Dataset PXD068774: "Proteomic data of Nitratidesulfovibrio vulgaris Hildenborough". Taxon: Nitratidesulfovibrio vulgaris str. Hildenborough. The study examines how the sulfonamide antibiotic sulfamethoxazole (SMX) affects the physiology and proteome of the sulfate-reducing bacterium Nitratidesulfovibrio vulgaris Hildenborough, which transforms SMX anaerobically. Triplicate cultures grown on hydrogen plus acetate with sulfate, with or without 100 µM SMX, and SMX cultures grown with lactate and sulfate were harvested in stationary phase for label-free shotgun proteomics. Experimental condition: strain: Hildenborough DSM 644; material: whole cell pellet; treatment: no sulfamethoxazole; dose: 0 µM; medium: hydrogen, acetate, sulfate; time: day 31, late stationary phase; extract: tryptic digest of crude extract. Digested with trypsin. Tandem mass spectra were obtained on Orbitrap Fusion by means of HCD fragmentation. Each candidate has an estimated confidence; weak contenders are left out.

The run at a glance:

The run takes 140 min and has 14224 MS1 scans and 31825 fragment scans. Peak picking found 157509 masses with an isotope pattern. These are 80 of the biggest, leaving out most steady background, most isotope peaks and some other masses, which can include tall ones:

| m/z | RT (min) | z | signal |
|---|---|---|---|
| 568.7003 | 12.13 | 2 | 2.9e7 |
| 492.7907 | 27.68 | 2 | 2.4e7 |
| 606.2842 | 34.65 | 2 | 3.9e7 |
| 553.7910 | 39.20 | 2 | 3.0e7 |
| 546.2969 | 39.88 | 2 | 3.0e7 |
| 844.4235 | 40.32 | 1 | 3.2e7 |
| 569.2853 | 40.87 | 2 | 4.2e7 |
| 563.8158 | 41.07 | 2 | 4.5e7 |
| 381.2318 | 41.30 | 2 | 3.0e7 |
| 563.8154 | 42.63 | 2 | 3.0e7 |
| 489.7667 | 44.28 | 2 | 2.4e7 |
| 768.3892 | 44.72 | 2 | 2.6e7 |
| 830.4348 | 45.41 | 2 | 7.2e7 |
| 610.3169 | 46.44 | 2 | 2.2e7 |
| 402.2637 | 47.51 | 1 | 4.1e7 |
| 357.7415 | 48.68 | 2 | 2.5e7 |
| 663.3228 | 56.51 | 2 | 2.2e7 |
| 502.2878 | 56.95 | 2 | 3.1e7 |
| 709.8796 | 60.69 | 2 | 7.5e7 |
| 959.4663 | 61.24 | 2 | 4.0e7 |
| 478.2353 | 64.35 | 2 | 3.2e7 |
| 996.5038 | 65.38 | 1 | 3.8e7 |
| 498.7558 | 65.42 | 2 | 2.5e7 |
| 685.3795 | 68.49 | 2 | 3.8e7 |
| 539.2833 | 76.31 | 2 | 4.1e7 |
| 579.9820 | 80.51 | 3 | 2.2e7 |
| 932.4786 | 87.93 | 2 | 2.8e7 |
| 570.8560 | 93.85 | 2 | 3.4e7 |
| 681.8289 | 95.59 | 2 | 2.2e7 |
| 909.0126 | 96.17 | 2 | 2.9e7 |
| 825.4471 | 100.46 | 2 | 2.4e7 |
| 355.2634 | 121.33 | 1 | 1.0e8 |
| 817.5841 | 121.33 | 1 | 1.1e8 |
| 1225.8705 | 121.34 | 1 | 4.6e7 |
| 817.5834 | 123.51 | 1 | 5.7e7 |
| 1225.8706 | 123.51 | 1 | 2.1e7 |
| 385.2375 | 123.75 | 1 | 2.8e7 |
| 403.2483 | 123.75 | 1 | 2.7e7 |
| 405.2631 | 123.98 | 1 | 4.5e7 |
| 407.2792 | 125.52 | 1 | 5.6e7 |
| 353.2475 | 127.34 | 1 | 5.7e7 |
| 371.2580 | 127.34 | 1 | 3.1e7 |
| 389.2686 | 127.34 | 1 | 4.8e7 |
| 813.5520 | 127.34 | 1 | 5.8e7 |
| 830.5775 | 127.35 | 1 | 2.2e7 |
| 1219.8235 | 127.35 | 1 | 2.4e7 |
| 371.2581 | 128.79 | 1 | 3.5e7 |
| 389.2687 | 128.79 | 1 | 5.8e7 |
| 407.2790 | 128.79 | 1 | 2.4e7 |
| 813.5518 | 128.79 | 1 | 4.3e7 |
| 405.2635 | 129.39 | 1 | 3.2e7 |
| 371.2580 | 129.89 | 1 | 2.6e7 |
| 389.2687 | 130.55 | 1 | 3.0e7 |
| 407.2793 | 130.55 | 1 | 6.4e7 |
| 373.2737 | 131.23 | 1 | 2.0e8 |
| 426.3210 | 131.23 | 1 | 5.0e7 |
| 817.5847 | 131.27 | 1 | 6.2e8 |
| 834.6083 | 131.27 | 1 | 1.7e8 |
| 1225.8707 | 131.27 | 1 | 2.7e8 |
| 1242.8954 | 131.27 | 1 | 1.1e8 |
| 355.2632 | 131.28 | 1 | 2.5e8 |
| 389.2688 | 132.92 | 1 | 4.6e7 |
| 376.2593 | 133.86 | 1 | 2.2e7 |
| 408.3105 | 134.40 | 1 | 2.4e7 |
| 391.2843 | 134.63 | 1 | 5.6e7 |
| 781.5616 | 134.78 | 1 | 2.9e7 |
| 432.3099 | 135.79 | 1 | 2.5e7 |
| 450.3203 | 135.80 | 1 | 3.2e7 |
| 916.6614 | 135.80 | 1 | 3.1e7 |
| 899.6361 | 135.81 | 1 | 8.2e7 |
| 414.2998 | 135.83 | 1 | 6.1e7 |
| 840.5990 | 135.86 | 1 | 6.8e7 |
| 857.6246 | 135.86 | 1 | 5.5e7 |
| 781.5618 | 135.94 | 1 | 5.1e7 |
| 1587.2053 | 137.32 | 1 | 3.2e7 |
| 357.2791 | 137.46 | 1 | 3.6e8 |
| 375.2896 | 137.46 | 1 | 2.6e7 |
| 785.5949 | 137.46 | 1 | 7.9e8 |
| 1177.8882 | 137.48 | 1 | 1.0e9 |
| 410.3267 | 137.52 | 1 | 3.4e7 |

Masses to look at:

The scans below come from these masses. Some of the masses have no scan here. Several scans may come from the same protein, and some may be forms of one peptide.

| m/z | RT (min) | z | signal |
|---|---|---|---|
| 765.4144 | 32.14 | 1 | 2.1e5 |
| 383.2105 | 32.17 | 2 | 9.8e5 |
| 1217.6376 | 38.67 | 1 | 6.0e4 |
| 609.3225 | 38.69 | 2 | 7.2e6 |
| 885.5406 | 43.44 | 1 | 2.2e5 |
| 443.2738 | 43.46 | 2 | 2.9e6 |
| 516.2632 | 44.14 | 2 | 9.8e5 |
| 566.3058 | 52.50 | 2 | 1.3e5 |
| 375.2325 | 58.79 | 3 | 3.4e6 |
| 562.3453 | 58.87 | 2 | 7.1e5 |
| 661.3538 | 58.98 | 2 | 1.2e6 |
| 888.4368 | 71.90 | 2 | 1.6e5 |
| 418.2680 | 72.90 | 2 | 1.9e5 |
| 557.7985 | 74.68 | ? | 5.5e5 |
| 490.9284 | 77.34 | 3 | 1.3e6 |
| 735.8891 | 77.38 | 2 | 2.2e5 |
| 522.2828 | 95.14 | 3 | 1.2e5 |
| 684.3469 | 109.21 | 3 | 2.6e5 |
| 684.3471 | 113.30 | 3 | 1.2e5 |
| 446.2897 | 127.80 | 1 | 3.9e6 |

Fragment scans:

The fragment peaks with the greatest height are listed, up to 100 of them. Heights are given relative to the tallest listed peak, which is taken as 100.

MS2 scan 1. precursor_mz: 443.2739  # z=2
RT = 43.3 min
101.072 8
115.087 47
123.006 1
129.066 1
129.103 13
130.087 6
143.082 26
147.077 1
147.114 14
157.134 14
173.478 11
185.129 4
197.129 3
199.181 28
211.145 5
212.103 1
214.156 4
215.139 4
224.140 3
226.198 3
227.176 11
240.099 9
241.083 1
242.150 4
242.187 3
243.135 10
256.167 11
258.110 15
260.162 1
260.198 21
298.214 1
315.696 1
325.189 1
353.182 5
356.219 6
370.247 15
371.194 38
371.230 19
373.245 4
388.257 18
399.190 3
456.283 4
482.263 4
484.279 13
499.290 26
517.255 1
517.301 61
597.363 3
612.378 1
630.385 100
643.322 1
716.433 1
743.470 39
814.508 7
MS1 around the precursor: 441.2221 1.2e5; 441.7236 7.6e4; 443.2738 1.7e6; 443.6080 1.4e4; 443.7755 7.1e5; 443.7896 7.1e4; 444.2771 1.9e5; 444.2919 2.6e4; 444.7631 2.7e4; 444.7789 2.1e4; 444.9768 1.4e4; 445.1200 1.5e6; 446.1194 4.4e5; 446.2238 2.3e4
Possible sequences:
#1 AAIIEQLK, 0.99
Protein: Large ribosomal subunit protein uL10 (rplJ, Q727C9)
Interpreted peaks: y1 at 147.11, y2 at 260.20, y3 at 388.26, y4 at 517.30, y5 at 630.39, y5(2+) at 315.70, y6 at 743.47, y7 at 814.51, b2 at 143.08, b3 at 256.17, y1-H2O at 129.10, y1-NH3 at 130.09, y2-H2O at 242.19, y3-H2O at 370.25, y3-NH3 at 371.23, y4-H2O at 499.29, y5-H2O at 612.38, a2 at 115.09, int AI-CO at 157.13, int AI at 185.13, int II-CO at 199.18, int QL-CO at 214.16, int IE-CO at 215.14, int II at 227.18, int EQ-H2O at 240.10, int QL at 242.15, int IE at 243.14, int EQ at 258.11, int AII at 298.21, int IEQ-H2O at 353.18, int IIE at 356.22, int IEQ at 371.19, int IIEQ at 484.28, immonium Q at 101.07

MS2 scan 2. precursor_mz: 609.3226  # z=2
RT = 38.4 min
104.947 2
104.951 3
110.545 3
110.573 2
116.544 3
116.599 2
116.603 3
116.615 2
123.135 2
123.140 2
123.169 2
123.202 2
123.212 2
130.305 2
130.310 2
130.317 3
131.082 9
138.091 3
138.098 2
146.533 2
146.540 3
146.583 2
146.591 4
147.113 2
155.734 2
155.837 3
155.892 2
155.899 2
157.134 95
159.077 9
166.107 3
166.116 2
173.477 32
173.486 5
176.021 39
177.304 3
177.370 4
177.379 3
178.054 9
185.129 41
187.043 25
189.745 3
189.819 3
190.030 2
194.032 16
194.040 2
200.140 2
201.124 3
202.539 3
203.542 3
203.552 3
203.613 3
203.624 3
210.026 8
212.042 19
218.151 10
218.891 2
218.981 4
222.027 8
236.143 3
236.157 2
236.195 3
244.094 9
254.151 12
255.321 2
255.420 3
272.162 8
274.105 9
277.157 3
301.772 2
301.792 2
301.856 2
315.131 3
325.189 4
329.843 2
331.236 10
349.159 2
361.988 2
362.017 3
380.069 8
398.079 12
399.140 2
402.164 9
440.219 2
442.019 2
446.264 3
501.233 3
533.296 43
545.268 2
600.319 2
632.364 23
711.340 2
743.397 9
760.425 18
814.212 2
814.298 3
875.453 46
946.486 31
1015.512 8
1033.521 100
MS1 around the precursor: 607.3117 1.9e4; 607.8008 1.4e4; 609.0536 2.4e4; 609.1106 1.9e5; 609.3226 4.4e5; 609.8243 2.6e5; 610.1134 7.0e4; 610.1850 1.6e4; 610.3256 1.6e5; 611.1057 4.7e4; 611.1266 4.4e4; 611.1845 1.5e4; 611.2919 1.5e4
Possible sequences:
#1 ALSADQVSDLAK, 0.99
Protein: Large ribosomal subunit protein uL10 (rplJ, Q727C9)
Interpreted peaks: y1 at 147.11, y2 at 218.15, y3 at 331.24, y4 at 446.26, y5 at 533.30, y6 at 632.36, y7 at 760.43, y8 at 875.45, y9 at 946.49, y10 at 1033.52, b2 at 185.13, b3 at 272.16, y2-H2O at 200.14, y2-NH3 at 201.12, y7-NH3 at 743.40, y10-H2O at 1015.51, b3-H2O at 254.15, b4-H2O at 325.19, b5-H2O at 440.22, a2 at 157.13, precursor-H2O(2+) at 600.32, int SA-CO at 131.08, int SA at 159.08, int DQ at 244.09, int SAD at 274.11, int ADQ at 315.13, int SADQ at 402.16

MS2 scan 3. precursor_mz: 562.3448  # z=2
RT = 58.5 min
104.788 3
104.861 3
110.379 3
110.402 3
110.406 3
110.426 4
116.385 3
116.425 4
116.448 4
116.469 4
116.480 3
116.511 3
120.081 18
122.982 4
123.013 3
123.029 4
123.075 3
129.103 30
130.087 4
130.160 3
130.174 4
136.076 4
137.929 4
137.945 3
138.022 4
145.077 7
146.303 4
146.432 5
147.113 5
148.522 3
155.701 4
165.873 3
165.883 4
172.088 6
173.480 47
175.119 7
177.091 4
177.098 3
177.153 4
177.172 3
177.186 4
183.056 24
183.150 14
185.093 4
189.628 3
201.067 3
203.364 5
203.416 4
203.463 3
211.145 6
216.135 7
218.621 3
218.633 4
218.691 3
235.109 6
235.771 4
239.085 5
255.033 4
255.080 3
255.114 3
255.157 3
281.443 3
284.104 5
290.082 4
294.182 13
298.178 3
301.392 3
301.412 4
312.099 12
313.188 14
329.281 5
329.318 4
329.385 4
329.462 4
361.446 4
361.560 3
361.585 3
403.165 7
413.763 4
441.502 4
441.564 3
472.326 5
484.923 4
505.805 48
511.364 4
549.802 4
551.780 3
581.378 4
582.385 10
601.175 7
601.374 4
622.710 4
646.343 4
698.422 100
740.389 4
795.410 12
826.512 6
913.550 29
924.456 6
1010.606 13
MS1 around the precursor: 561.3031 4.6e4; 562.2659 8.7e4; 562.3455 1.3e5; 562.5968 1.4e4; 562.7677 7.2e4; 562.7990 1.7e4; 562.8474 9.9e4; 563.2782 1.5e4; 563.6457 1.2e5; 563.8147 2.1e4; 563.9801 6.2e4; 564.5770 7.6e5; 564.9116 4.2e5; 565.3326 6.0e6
Possible sequences:
#1 LPSKPELLAR, 0.99
Protein: Large ribosomal subunit protein uL10 (rplJ, Q727C9)
Interpreted peaks: y1 at 175.12, y4 at 472.33, y5 at 601.37, y6 at 698.42, y7 at 826.51, y7(2+) at 413.76, y8 at 913.55, y9 at 1010.61, y9(2+) at 505.81, b2 at 211.15, b3 at 298.18, a2 at 183.15, int PSK at 313.19

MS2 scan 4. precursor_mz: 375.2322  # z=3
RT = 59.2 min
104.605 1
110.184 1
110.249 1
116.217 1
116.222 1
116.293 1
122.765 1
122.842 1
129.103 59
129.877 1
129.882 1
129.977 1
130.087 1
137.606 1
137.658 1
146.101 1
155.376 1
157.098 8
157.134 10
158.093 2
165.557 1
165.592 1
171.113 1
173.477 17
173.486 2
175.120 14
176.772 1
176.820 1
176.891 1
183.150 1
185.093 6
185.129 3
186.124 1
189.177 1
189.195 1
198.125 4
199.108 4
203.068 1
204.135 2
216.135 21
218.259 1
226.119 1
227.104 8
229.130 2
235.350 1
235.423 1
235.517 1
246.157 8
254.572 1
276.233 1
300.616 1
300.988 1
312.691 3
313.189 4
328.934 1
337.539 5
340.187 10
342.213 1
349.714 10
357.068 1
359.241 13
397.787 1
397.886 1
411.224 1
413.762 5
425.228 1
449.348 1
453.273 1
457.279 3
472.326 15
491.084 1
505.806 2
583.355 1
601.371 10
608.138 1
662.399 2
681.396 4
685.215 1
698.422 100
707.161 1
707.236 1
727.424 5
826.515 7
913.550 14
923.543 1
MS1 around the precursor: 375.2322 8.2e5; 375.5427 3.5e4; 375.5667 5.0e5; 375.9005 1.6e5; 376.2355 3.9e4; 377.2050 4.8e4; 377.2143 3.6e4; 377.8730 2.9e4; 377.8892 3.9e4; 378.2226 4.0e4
The same neutral mass as scan 3, at another charge. Recurring here: scan 3's y1, y4, y5, y6, y7, y7(2+), y8 and y9(2+).
Possible sequences:
#1 LPSKPELLAR, 0.99
Protein: Large ribosomal subunit protein uL10 (rplJ, Q727C9)
Interpreted peaks: y1 at 175.12, y2 at 246.16, y3 at 359.24, y4 at 472.33, y5 at 601.37, y6 at 698.42, y6(2+) at 349.71, y7 at 826.52, y7(2+) at 413.76, y8 at 913.55, y8(2+) at 457.28, y9(2+) at 505.81, y9(3+) at 337.54, y1-NH3 at 158.09, y2-NH3 at 229.13, y3-NH3 at 342.21, y5-H2O at 583.36, y6-NH3 at 681.40, a2 at 183.15, int PS-CO at 157.10, int LA-CO at 157.13, int PS at 185.09, int LA at 185.13, int SK-H2O at 198.13, int PE-CO at 199.11, int SK at 216.14, int PE at 227.10, int PSK at 313.19, int PEL at 340.19, int PELL at 453.27

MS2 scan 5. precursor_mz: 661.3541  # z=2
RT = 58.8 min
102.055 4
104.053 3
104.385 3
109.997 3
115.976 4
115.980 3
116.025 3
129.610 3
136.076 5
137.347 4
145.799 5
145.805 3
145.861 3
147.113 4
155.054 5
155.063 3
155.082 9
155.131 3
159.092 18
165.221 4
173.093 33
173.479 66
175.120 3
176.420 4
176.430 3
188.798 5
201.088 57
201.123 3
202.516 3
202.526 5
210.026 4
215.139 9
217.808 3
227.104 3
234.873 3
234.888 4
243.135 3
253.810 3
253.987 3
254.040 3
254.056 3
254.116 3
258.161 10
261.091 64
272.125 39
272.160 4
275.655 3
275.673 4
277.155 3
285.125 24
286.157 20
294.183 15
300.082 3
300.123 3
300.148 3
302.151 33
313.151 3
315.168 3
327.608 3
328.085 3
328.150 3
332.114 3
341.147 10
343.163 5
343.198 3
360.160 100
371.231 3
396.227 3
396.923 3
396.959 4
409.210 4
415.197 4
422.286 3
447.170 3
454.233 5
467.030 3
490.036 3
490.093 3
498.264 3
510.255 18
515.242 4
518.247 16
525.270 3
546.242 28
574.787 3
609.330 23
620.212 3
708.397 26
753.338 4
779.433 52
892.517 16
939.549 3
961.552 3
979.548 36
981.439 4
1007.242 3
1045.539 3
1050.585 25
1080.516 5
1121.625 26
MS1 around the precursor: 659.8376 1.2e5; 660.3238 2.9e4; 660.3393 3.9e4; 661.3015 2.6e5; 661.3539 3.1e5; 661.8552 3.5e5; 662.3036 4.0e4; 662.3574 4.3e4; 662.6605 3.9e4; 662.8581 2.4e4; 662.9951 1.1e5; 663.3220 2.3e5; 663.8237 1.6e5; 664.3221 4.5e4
Possible sequences:
#1 AEAASIAVVTDFK, 0.99
Protein: Large ribosomal subunit protein uL10 (rplJ, Q727C9)
Interpreted peaks: y1 at 147.11, y2 at 294.18, y3 at 409.21, y4 at 510.26, y5 at 609.33, y6 at 708.40, y7 at 779.43, y8 at 892.52, y9 at 979.55, y10 at 1050.59, y11 at 1121.63, b2 at 201.09, b3 at 272.13, b4 at 343.16, y2-NH3 at 277.16, b3-H2O at 254.12, b6-H2O at 525.27, a2 at 173.09, a4 at 315.17, int ASI at 272.16, int AASI at 343.20, int SIAV at 371.23, immonium E at 102.06

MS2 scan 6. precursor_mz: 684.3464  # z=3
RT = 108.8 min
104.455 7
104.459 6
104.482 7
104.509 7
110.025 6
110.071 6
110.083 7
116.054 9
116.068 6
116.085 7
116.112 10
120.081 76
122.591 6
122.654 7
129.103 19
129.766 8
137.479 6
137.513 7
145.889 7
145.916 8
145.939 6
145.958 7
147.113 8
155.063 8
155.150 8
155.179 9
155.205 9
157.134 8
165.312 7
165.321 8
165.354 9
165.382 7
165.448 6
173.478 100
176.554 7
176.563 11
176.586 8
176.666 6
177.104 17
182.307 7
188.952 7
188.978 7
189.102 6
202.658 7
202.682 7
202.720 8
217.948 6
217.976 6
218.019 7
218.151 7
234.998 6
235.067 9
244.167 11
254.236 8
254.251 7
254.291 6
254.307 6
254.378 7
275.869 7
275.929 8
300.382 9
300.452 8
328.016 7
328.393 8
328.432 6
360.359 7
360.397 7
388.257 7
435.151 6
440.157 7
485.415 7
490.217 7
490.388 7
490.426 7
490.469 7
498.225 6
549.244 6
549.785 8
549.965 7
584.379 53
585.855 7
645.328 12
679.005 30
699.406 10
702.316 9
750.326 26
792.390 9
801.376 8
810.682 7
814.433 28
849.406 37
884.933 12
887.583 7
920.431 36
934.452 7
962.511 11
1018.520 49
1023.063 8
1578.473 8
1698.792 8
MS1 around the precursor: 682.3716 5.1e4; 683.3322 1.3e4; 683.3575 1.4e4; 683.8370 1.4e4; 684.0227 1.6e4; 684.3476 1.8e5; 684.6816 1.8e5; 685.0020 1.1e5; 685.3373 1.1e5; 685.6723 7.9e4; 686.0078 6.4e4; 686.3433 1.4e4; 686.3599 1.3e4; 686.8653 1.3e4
Possible sequences:
#1 FKENC[+57.0215]AVALGFDDPVAVAK, 0.99
Protein: Large ribosomal subunit protein uL10 (rplJ, Q727C9)
Interpreted peaks: y1 at 147.11, y2 at 218.15, y4 at 388.26, y5(2+) at 244.17, y6 at 584.38, y7 at 699.41, y8 at 814.43, y10 at 1018.52, b6 at 750.33, b8 at 920.43, y1-H2O at 129.10, int GFDD at 435.15, immonium F at 120.08

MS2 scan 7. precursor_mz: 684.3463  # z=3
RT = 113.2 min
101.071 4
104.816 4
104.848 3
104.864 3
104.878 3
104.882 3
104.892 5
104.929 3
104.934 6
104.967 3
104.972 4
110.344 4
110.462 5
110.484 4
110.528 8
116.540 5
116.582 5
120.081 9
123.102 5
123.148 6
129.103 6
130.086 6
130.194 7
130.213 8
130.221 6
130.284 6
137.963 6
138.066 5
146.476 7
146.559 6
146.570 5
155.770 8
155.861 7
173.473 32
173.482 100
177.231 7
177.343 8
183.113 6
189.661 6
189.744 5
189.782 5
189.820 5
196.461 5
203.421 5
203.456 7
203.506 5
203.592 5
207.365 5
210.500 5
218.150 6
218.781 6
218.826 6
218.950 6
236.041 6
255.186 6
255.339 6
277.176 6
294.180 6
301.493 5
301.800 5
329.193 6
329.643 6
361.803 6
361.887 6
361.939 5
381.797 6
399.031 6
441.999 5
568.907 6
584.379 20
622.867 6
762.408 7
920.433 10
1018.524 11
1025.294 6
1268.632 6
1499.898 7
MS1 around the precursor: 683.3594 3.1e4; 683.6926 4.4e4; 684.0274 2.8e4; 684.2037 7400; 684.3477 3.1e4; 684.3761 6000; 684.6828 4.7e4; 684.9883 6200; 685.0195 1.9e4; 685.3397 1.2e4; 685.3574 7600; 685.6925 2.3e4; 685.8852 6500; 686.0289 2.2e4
The same precursor as scan 6, but 4 min later. Shared peaks include scan 6's b8, y2, y6 and y10.
Possible sequences:
#1 FKENC[+57.0215]AVALGFDDPVAVAK, 0.60
#2 anything else, 0.40
Protein: Large ribosomal subunit protein uL10 (rplJ, Q727C9), if the peptide is right
Interpreted peaks: y2 at 218.15, y6 at 584.38, y10 at 1018.52, b8 at 920.43, y1-H2O at 129.10, y1-NH3 at 130.09, immonium F at 120.08

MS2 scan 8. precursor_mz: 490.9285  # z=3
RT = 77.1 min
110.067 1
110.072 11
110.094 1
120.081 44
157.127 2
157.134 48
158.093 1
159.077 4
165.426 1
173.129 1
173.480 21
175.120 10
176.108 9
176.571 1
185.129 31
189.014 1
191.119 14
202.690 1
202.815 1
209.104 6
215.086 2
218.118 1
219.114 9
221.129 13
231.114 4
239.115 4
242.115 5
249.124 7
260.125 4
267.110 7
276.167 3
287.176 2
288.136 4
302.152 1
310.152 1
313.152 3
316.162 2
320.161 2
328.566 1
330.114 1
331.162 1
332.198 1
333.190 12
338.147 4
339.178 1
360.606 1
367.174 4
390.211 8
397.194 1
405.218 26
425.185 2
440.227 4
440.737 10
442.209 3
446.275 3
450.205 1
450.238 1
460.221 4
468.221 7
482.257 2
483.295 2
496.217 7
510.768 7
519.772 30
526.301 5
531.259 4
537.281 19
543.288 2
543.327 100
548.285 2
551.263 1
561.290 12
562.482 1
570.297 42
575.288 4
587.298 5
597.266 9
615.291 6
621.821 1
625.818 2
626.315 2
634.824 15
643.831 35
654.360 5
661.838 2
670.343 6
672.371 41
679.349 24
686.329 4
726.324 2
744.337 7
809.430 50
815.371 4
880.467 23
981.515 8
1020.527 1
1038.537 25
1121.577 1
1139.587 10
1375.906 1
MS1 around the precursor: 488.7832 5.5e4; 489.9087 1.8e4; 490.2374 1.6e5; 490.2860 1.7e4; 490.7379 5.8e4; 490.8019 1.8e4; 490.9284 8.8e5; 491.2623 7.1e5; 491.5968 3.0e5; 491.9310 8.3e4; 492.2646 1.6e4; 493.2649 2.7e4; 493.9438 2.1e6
Possible sequences:
#1 IAFTGTAHEPIGTR, 0.99
Protein: Large ribosomal subunit protein uL10 (rplJ, Q727C9)
Interpreted peaks: y1 at 175.12, y2 at 276.17, y3 at 333.19, y4 at 446.28, y5 at 543.33, y6 at 672.37, y7 at 809.43, y7(2+) at 405.22, y8 at 880.47, y8(2+) at 440.74, y9 at 981.52, y10 at 1038.54, y10(2+) at 519.77, y11 at 1139.59, y11(2+) at 570.30, y12(2+) at 643.83, y13(2+) at 679.35, b2 at 185.13, b3 at 332.20, y1-NH3 at 158.09, y3-NH3 at 316.16, y5-NH3 at 526.30, y6-H2O at 654.36, y9-H2O(2+) at 482.26, y10-H2O at 1020.53, y10-H2O(2+) at 510.77, y11-H2O at 1121.58, y11-H2O(2+) at 561.29, y12-H2O(2+) at 634.82, y13-H2O(2+) at 670.34, a2 at 157.13, int TG at 159.08, int AF-CO at 191.12, int AH at 209.10, int AF at 219.11, int FT-CO at 221.13, int FT-H2O at 231.11, int HE-CO at 239.12, int TGT-H2O at 242.12, int FT at 249.12, int TGT at 260.13, int HE at 267.11, int AFT-H2O at 302.15, int TAH at 310.15, int AFT at 320.16, int TGTA at 331.16, int AHE at 338.15, int GTAH at 367.17, immonium H at 110.07, immonium F at 120.08

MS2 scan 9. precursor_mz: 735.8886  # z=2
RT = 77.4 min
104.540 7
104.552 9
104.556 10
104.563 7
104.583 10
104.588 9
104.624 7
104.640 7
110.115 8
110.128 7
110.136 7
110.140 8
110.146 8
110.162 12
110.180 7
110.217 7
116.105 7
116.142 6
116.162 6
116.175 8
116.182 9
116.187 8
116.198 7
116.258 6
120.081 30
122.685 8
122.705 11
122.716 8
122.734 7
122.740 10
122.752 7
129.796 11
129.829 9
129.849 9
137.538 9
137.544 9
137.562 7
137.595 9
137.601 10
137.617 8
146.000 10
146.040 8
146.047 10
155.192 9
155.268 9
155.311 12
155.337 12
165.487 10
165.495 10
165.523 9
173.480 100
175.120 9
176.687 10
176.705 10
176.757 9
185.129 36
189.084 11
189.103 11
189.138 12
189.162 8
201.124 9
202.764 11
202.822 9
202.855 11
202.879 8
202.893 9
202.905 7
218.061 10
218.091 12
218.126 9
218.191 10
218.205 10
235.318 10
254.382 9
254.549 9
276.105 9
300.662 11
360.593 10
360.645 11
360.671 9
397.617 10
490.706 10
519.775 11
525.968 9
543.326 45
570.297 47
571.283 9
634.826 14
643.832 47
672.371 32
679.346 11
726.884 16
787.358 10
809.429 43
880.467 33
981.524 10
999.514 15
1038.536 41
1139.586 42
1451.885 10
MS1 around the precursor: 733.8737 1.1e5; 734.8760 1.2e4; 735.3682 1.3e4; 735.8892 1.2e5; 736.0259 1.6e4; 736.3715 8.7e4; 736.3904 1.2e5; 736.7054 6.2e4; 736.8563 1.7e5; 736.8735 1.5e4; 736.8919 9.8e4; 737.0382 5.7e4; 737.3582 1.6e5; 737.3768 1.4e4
The same neutral mass as scan 8, in a different charge state and at about the same time. Shared peaks include scan 8's y8, y9, y10, y10(2+), y11, y11(2+), y12(2+) and y13(2+).
Possible sequences:
#1 IAFTGTAHEPIGTR, 0.99
Protein: Large ribosomal subunit protein uL10 (rplJ, Q727C9)
Interpreted peaks: y1 at 175.12, y5 at 543.33, y6 at 672.37, y7 at 809.43, y8 at 880.47, y9 at 981.52, y10 at 1038.54, y10(2+) at 519.78, y11 at 1139.59, y11(2+) at 570.30, y12(2+) at 643.83, y13(2+) at 679.35, b2 at 185.13, y12-H2O(2+) at 634.83, precursor-H2O(2+) at 726.88, immonium F at 120.08

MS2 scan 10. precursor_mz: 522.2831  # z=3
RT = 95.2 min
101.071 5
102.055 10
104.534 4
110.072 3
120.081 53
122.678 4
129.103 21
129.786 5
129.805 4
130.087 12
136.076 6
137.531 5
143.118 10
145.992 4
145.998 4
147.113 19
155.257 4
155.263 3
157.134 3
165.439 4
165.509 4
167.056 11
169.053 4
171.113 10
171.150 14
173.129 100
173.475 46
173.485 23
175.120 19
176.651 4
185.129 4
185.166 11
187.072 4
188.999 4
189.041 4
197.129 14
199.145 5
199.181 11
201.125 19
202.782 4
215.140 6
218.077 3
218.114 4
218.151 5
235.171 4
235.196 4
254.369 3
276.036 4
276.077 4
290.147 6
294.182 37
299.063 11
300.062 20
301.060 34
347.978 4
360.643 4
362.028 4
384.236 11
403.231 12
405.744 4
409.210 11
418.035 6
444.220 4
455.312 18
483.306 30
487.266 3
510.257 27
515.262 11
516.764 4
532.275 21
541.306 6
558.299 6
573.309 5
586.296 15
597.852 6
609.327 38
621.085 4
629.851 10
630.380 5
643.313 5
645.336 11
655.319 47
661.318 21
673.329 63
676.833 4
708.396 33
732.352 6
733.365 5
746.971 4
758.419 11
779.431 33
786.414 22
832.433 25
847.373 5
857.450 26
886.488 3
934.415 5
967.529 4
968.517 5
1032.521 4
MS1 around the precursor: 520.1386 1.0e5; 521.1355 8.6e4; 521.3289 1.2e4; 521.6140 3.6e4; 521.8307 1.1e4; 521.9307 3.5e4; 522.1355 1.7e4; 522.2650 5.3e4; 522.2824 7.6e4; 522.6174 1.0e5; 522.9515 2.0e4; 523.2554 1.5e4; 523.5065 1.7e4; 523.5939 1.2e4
Relative to scan 5, the neutral mass is about 243.13 Da heavier. Recurring here: scan 5's y1, y2, y3, y4, y5, y6 and y7. Moved by the same mass: scan 5's b2 to 444.22 (b4 here), b3 to 515.26 (b5 here), b4 to 586.30 (b6 here).
Possible sequences:
#1 SRAEAASIAVVTDFK, 0.99
Protein: Large ribosomal subunit protein uL10 (rplJ, Q727C9)
Interpreted peaks: y1 at 147.11, y2 at 294.18, y3 at 409.21, y4 at 510.26, y5 at 609.33, y6 at 708.40, y7 at 779.43, b4 at 444.22, b5 at 515.26, b6 at 586.30, b7 at 673.33, b8 at 786.41, b9 at 857.45, y1-H2O at 129.10, y1-NH3 at 130.09, b7-H2O at 655.32, a5 at 487.27, a6 at 558.30, a7 at 645.34, a8 at 758.42, immonium E at 102.06, immonium F at 120.08

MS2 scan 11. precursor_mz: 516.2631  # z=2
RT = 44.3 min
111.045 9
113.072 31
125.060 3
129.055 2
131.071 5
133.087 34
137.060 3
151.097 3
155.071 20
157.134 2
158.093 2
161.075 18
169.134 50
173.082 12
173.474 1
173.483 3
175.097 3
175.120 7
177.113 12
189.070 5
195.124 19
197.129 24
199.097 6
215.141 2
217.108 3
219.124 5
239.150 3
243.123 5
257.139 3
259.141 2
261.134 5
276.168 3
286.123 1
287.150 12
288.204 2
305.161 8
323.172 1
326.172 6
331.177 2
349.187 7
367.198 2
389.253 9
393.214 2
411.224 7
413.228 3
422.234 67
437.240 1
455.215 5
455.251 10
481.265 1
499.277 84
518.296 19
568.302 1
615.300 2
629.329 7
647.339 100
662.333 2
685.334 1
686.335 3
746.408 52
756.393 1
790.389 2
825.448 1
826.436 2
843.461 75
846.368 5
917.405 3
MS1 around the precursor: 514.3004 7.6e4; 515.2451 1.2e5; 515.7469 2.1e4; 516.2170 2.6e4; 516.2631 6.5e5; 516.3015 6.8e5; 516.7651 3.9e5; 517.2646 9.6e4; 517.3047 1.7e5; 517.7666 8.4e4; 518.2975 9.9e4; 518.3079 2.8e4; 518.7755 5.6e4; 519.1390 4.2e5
Possible sequences:
#1 GMPVEELTR, 0.99
Protein: Large ribosomal subunit protein uL10 (rplJ, Q727C9)
Interpreted peaks: y1 at 175.12, y2 at 276.17, y3 at 389.25, y4 at 518.30, y5 at 647.34, y6 at 746.41, y7 at 843.46, y7(2+) at 422.23, b2 at 189.07, b3 at 286.12, y1-NH3 at 158.09, y2-NH3 at 259.14, y5-H2O at 629.33, y7-H2O at 825.45, y7-NH3 at 826.44, y7-H2O(2+) at 413.23, a2 at 161.08, int PV-CO at 169.13, int PV at 197.13, int LT at 215.14, int PVE at 326.17, int PVEE at 455.22, int PVEEL at 568.30

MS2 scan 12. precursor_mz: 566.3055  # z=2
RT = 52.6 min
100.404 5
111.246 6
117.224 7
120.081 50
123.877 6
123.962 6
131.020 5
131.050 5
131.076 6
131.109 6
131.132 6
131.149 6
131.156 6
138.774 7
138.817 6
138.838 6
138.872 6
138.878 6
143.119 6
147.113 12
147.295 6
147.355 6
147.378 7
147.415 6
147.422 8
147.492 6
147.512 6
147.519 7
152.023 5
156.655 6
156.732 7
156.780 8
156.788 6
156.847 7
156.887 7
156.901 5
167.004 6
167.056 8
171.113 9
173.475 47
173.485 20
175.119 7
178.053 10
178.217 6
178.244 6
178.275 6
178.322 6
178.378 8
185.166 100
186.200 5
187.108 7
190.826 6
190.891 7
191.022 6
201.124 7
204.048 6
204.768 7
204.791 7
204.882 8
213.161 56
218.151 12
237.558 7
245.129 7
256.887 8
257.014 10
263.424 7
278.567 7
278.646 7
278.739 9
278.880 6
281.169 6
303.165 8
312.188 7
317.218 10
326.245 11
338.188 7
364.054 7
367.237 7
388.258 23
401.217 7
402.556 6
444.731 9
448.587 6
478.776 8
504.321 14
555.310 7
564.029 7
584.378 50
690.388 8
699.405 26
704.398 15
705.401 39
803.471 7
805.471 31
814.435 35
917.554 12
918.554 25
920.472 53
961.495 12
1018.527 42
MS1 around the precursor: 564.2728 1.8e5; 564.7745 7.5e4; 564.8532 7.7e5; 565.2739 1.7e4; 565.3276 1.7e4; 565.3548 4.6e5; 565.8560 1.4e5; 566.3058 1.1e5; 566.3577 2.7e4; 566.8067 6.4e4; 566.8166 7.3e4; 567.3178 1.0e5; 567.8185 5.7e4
Against scan 6, this peptide measures about 919.42 Da lighter. Shared peaks include that scan's y1, y2, y4, y6, y7, y8 and y10.
Possible sequences:
#1 LGFDDPVAVAK, 0.99
Protein: Large ribosomal subunit protein uL10 (rplJ, Q727C9)
Interpreted peaks: y1 at 147.11, y2 at 218.15, y3 at 317.22, y4 at 388.26, y6 at 584.38, y7 at 699.41, y8 at 814.44, y9 at 961.50, y10 at 1018.53, b2 at 171.11, y2-NH3 at 201.12, a2 at 143.12, int PVAV at 367.24, immonium F at 120.08

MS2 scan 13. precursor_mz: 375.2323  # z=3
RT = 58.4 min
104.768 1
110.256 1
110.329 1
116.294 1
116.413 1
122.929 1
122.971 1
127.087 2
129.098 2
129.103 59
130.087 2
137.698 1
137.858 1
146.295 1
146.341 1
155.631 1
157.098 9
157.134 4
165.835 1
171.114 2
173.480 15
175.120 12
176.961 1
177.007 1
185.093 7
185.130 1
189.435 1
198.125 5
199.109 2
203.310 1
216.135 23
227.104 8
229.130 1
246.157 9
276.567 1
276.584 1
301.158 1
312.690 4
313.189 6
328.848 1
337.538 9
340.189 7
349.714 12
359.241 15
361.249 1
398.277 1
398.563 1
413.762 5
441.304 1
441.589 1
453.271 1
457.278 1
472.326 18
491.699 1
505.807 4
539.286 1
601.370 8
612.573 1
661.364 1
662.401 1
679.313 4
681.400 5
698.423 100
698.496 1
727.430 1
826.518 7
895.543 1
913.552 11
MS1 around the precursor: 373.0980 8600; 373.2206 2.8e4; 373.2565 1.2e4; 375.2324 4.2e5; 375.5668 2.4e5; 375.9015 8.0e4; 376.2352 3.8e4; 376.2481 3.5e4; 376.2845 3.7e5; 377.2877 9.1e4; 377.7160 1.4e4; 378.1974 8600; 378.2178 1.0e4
The same neutral mass as scan 3, at another charge and at about the same time. Recurring here: that scan's y1, y4, y5, y6, y7, y7(2+), y8 and y9(2+).
Possible sequences:
#1 LPSKPELLAR, 0.99
Protein: Large ribosomal subunit protein uL10 (rplJ, Q727C9)
Interpreted peaks: y1 at 175.12, y2 at 246.16, y3 at 359.24, y4 at 472.33, y5 at 601.37, y6 at 698.42, y6(2+) at 349.71, y7 at 826.52, y7(2+) at 413.76, y8 at 913.55, y8(2+) at 457.28, y9(2+) at 505.81, y9(3+) at 337.54, y2-NH3 at 229.13, y6-NH3 at 681.40, y8-H2O at 895.54, int PS-CO at 157.10, int LA-CO at 157.13, int PS at 185.09, int LA at 185.13, int SK-H2O at 198.13, int PE-CO at 199.11, int SK at 216.14, int PE at 227.10, int PSK at 313.19, int PEL at 340.19, int PELL at 453.27, int PSKPE at 539.29

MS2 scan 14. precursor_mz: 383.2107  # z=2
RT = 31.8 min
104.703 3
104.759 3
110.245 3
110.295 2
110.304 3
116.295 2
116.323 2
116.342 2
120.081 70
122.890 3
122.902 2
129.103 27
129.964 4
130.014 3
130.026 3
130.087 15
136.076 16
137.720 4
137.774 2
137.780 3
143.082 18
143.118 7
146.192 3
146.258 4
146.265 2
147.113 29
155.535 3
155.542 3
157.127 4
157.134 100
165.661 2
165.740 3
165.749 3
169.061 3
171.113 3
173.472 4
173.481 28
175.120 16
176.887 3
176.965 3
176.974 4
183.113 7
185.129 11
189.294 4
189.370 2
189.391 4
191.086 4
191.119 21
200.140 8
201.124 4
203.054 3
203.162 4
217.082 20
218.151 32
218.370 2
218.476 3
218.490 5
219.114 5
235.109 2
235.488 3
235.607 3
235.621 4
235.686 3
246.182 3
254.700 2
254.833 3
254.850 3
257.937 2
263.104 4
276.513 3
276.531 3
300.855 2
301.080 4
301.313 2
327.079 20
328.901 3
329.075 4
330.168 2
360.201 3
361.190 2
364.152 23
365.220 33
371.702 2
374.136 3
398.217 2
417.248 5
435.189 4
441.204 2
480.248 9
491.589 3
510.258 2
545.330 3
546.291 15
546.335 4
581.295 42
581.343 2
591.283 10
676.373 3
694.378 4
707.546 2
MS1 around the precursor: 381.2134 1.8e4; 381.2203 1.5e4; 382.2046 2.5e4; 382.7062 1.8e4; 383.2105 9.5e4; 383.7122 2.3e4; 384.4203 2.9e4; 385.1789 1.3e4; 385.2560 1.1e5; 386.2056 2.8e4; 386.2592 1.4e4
Possible sequences:
#1 ALTDFAK, 0.99
Protein: Large ribosomal subunit protein uL10 (rplJ, Q727C9)
Interpreted peaks: y1 at 147.11, y2 at 218.15, y3 at 365.22, y4 at 480.25, y5 at 581.30, y6 at 694.38, b2 at 185.13, y1-H2O at 129.10, y1-NH3 at 130.09, y2-H2O at 200.14, y2-NH3 at 201.12, y6-H2O at 676.37, a2 at 157.13, int FA-CO at 191.12, int TD at 217.08, int FA at 219.11, int DF-CO at 235.11, int DF at 263.10, int LTD at 330.17, int TDF at 364.15, int TDFA at 435.19, immonium F at 120.08

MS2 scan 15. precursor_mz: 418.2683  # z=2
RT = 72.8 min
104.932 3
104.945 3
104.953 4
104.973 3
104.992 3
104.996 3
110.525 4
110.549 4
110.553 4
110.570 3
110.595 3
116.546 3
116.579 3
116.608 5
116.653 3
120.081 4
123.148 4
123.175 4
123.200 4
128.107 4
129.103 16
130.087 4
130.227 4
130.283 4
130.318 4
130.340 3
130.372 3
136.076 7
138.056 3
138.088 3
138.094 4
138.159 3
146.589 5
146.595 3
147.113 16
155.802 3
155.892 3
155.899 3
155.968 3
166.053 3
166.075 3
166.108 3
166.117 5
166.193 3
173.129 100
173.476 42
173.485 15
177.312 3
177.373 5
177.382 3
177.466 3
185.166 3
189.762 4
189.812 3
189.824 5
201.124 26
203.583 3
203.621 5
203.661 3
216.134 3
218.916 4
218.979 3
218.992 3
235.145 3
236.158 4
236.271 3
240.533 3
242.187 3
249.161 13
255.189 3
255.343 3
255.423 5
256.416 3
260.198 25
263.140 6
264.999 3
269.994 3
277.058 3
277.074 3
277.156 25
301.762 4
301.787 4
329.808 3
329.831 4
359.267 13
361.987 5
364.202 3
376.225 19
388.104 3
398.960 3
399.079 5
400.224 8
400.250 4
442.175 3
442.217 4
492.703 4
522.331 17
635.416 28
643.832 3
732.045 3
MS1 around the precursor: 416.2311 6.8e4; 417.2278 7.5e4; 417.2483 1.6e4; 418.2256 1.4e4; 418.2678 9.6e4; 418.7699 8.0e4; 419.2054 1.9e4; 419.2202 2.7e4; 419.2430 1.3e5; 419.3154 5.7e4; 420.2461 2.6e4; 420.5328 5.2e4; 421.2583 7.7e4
Possible sequences:
#1 SLLYVLK, 0.98
Protein: Large ribosomal subunit protein uL10 (rplJ, Q727C9)
Interpreted peaks: y1 at 147.11, y2 at 260.20, y3 at 359.27, y4 at 522.33, y5 at 635.42, b2 at 201.12, y1-H2O at 129.10, y1-NH3 at 130.09, y2-H2O at 242.19, a2 at 173.13, int LYV at 376.23, immonium Y at 136.08

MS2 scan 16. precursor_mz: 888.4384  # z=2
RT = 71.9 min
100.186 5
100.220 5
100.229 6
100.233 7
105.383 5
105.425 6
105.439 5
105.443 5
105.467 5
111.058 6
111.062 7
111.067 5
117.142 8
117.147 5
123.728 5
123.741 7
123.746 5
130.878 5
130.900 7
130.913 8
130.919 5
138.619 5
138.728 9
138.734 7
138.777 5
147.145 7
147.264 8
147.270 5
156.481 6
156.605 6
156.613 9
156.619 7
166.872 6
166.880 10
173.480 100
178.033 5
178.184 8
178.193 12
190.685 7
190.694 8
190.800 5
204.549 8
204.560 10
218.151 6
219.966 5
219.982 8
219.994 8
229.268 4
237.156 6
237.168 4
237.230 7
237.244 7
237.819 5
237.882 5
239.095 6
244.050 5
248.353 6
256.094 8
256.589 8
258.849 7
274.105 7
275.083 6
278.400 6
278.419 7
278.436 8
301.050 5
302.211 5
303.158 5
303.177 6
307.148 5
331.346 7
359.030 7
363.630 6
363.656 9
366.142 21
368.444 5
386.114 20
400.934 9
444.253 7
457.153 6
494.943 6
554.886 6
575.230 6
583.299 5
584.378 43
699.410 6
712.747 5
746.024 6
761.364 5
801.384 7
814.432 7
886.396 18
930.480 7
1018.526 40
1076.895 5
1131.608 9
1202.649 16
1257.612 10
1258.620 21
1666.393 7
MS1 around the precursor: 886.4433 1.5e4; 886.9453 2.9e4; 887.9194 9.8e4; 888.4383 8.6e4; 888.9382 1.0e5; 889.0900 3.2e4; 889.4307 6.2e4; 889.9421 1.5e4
Against scan 6, this peptide measures about 275.16 Da lighter. Shared peaks include scan 6's y2, y6, y7, y8 and y10.
Possible sequences:
#1 ENC[+57.0215]AVALGFDDPVAVAK, 0.90
Protein: Large ribosomal subunit protein uL10 (rplJ, Q727C9)
Interpreted peaks: y2 at 218.15, y6 at 584.38, y7 at 699.41, y8 at 814.43, y10 at 1018.53, y11 at 1131.61, y12 at 1202.65, b3-H2O at 386.11, b4-H2O at 457.15

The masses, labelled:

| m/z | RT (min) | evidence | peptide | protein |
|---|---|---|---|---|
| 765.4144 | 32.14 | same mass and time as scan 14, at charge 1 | ALTDFAK | rplJ |
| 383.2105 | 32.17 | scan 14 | ALTDFAK | rplJ |
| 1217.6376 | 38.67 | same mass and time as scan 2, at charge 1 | ALSADQVSDLAK | rplJ |
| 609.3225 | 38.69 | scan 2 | ALSADQVSDLAK | rplJ |
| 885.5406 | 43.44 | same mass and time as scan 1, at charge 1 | AAIIEQLK | rplJ |
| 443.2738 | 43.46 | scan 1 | AAIIEQLK | rplJ |
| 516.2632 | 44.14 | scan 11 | GMPVEELTR | rplJ |
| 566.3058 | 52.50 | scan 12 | LGFDDPVAVAK | rplJ |
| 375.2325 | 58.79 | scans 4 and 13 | LPSKPELLAR | rplJ |
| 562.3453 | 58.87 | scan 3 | LPSKPELLAR | rplJ |
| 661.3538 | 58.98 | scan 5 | AEAASIAVVTDFK | rplJ |
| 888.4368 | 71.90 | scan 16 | ENC[+57.0215]AVALGFDDPVAVAK | rplJ |
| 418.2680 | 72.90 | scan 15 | SLLYVLK | rplJ |
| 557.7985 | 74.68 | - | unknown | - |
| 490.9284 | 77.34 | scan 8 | IAFTGTAHEPIGTR | rplJ |
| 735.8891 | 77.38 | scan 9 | IAFTGTAHEPIGTR | rplJ |
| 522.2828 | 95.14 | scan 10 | SRAEAASIAVVTDFK | rplJ |
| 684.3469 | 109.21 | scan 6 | FKENC[+57.0215]AVALGFDDPVAVAK | rplJ |
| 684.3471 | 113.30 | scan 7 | FKENC[+57.0215]AVALGFDDPVAVAK (uncertain) | rplJ, if the peptide is right |
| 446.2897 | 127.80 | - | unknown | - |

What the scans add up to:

- Scans 1, 2, 3, 4, 5, 6, 8, 9, 10, 11, 12, 13, 14, 15 and 16: 12 peptides of Large ribosomal subunit protein uL10 (rplJ, Q727C9). These scans cover residues 7-38, 60-99, 115-136 and 158-164 of its 173 residues. Scan 7 may belong here too.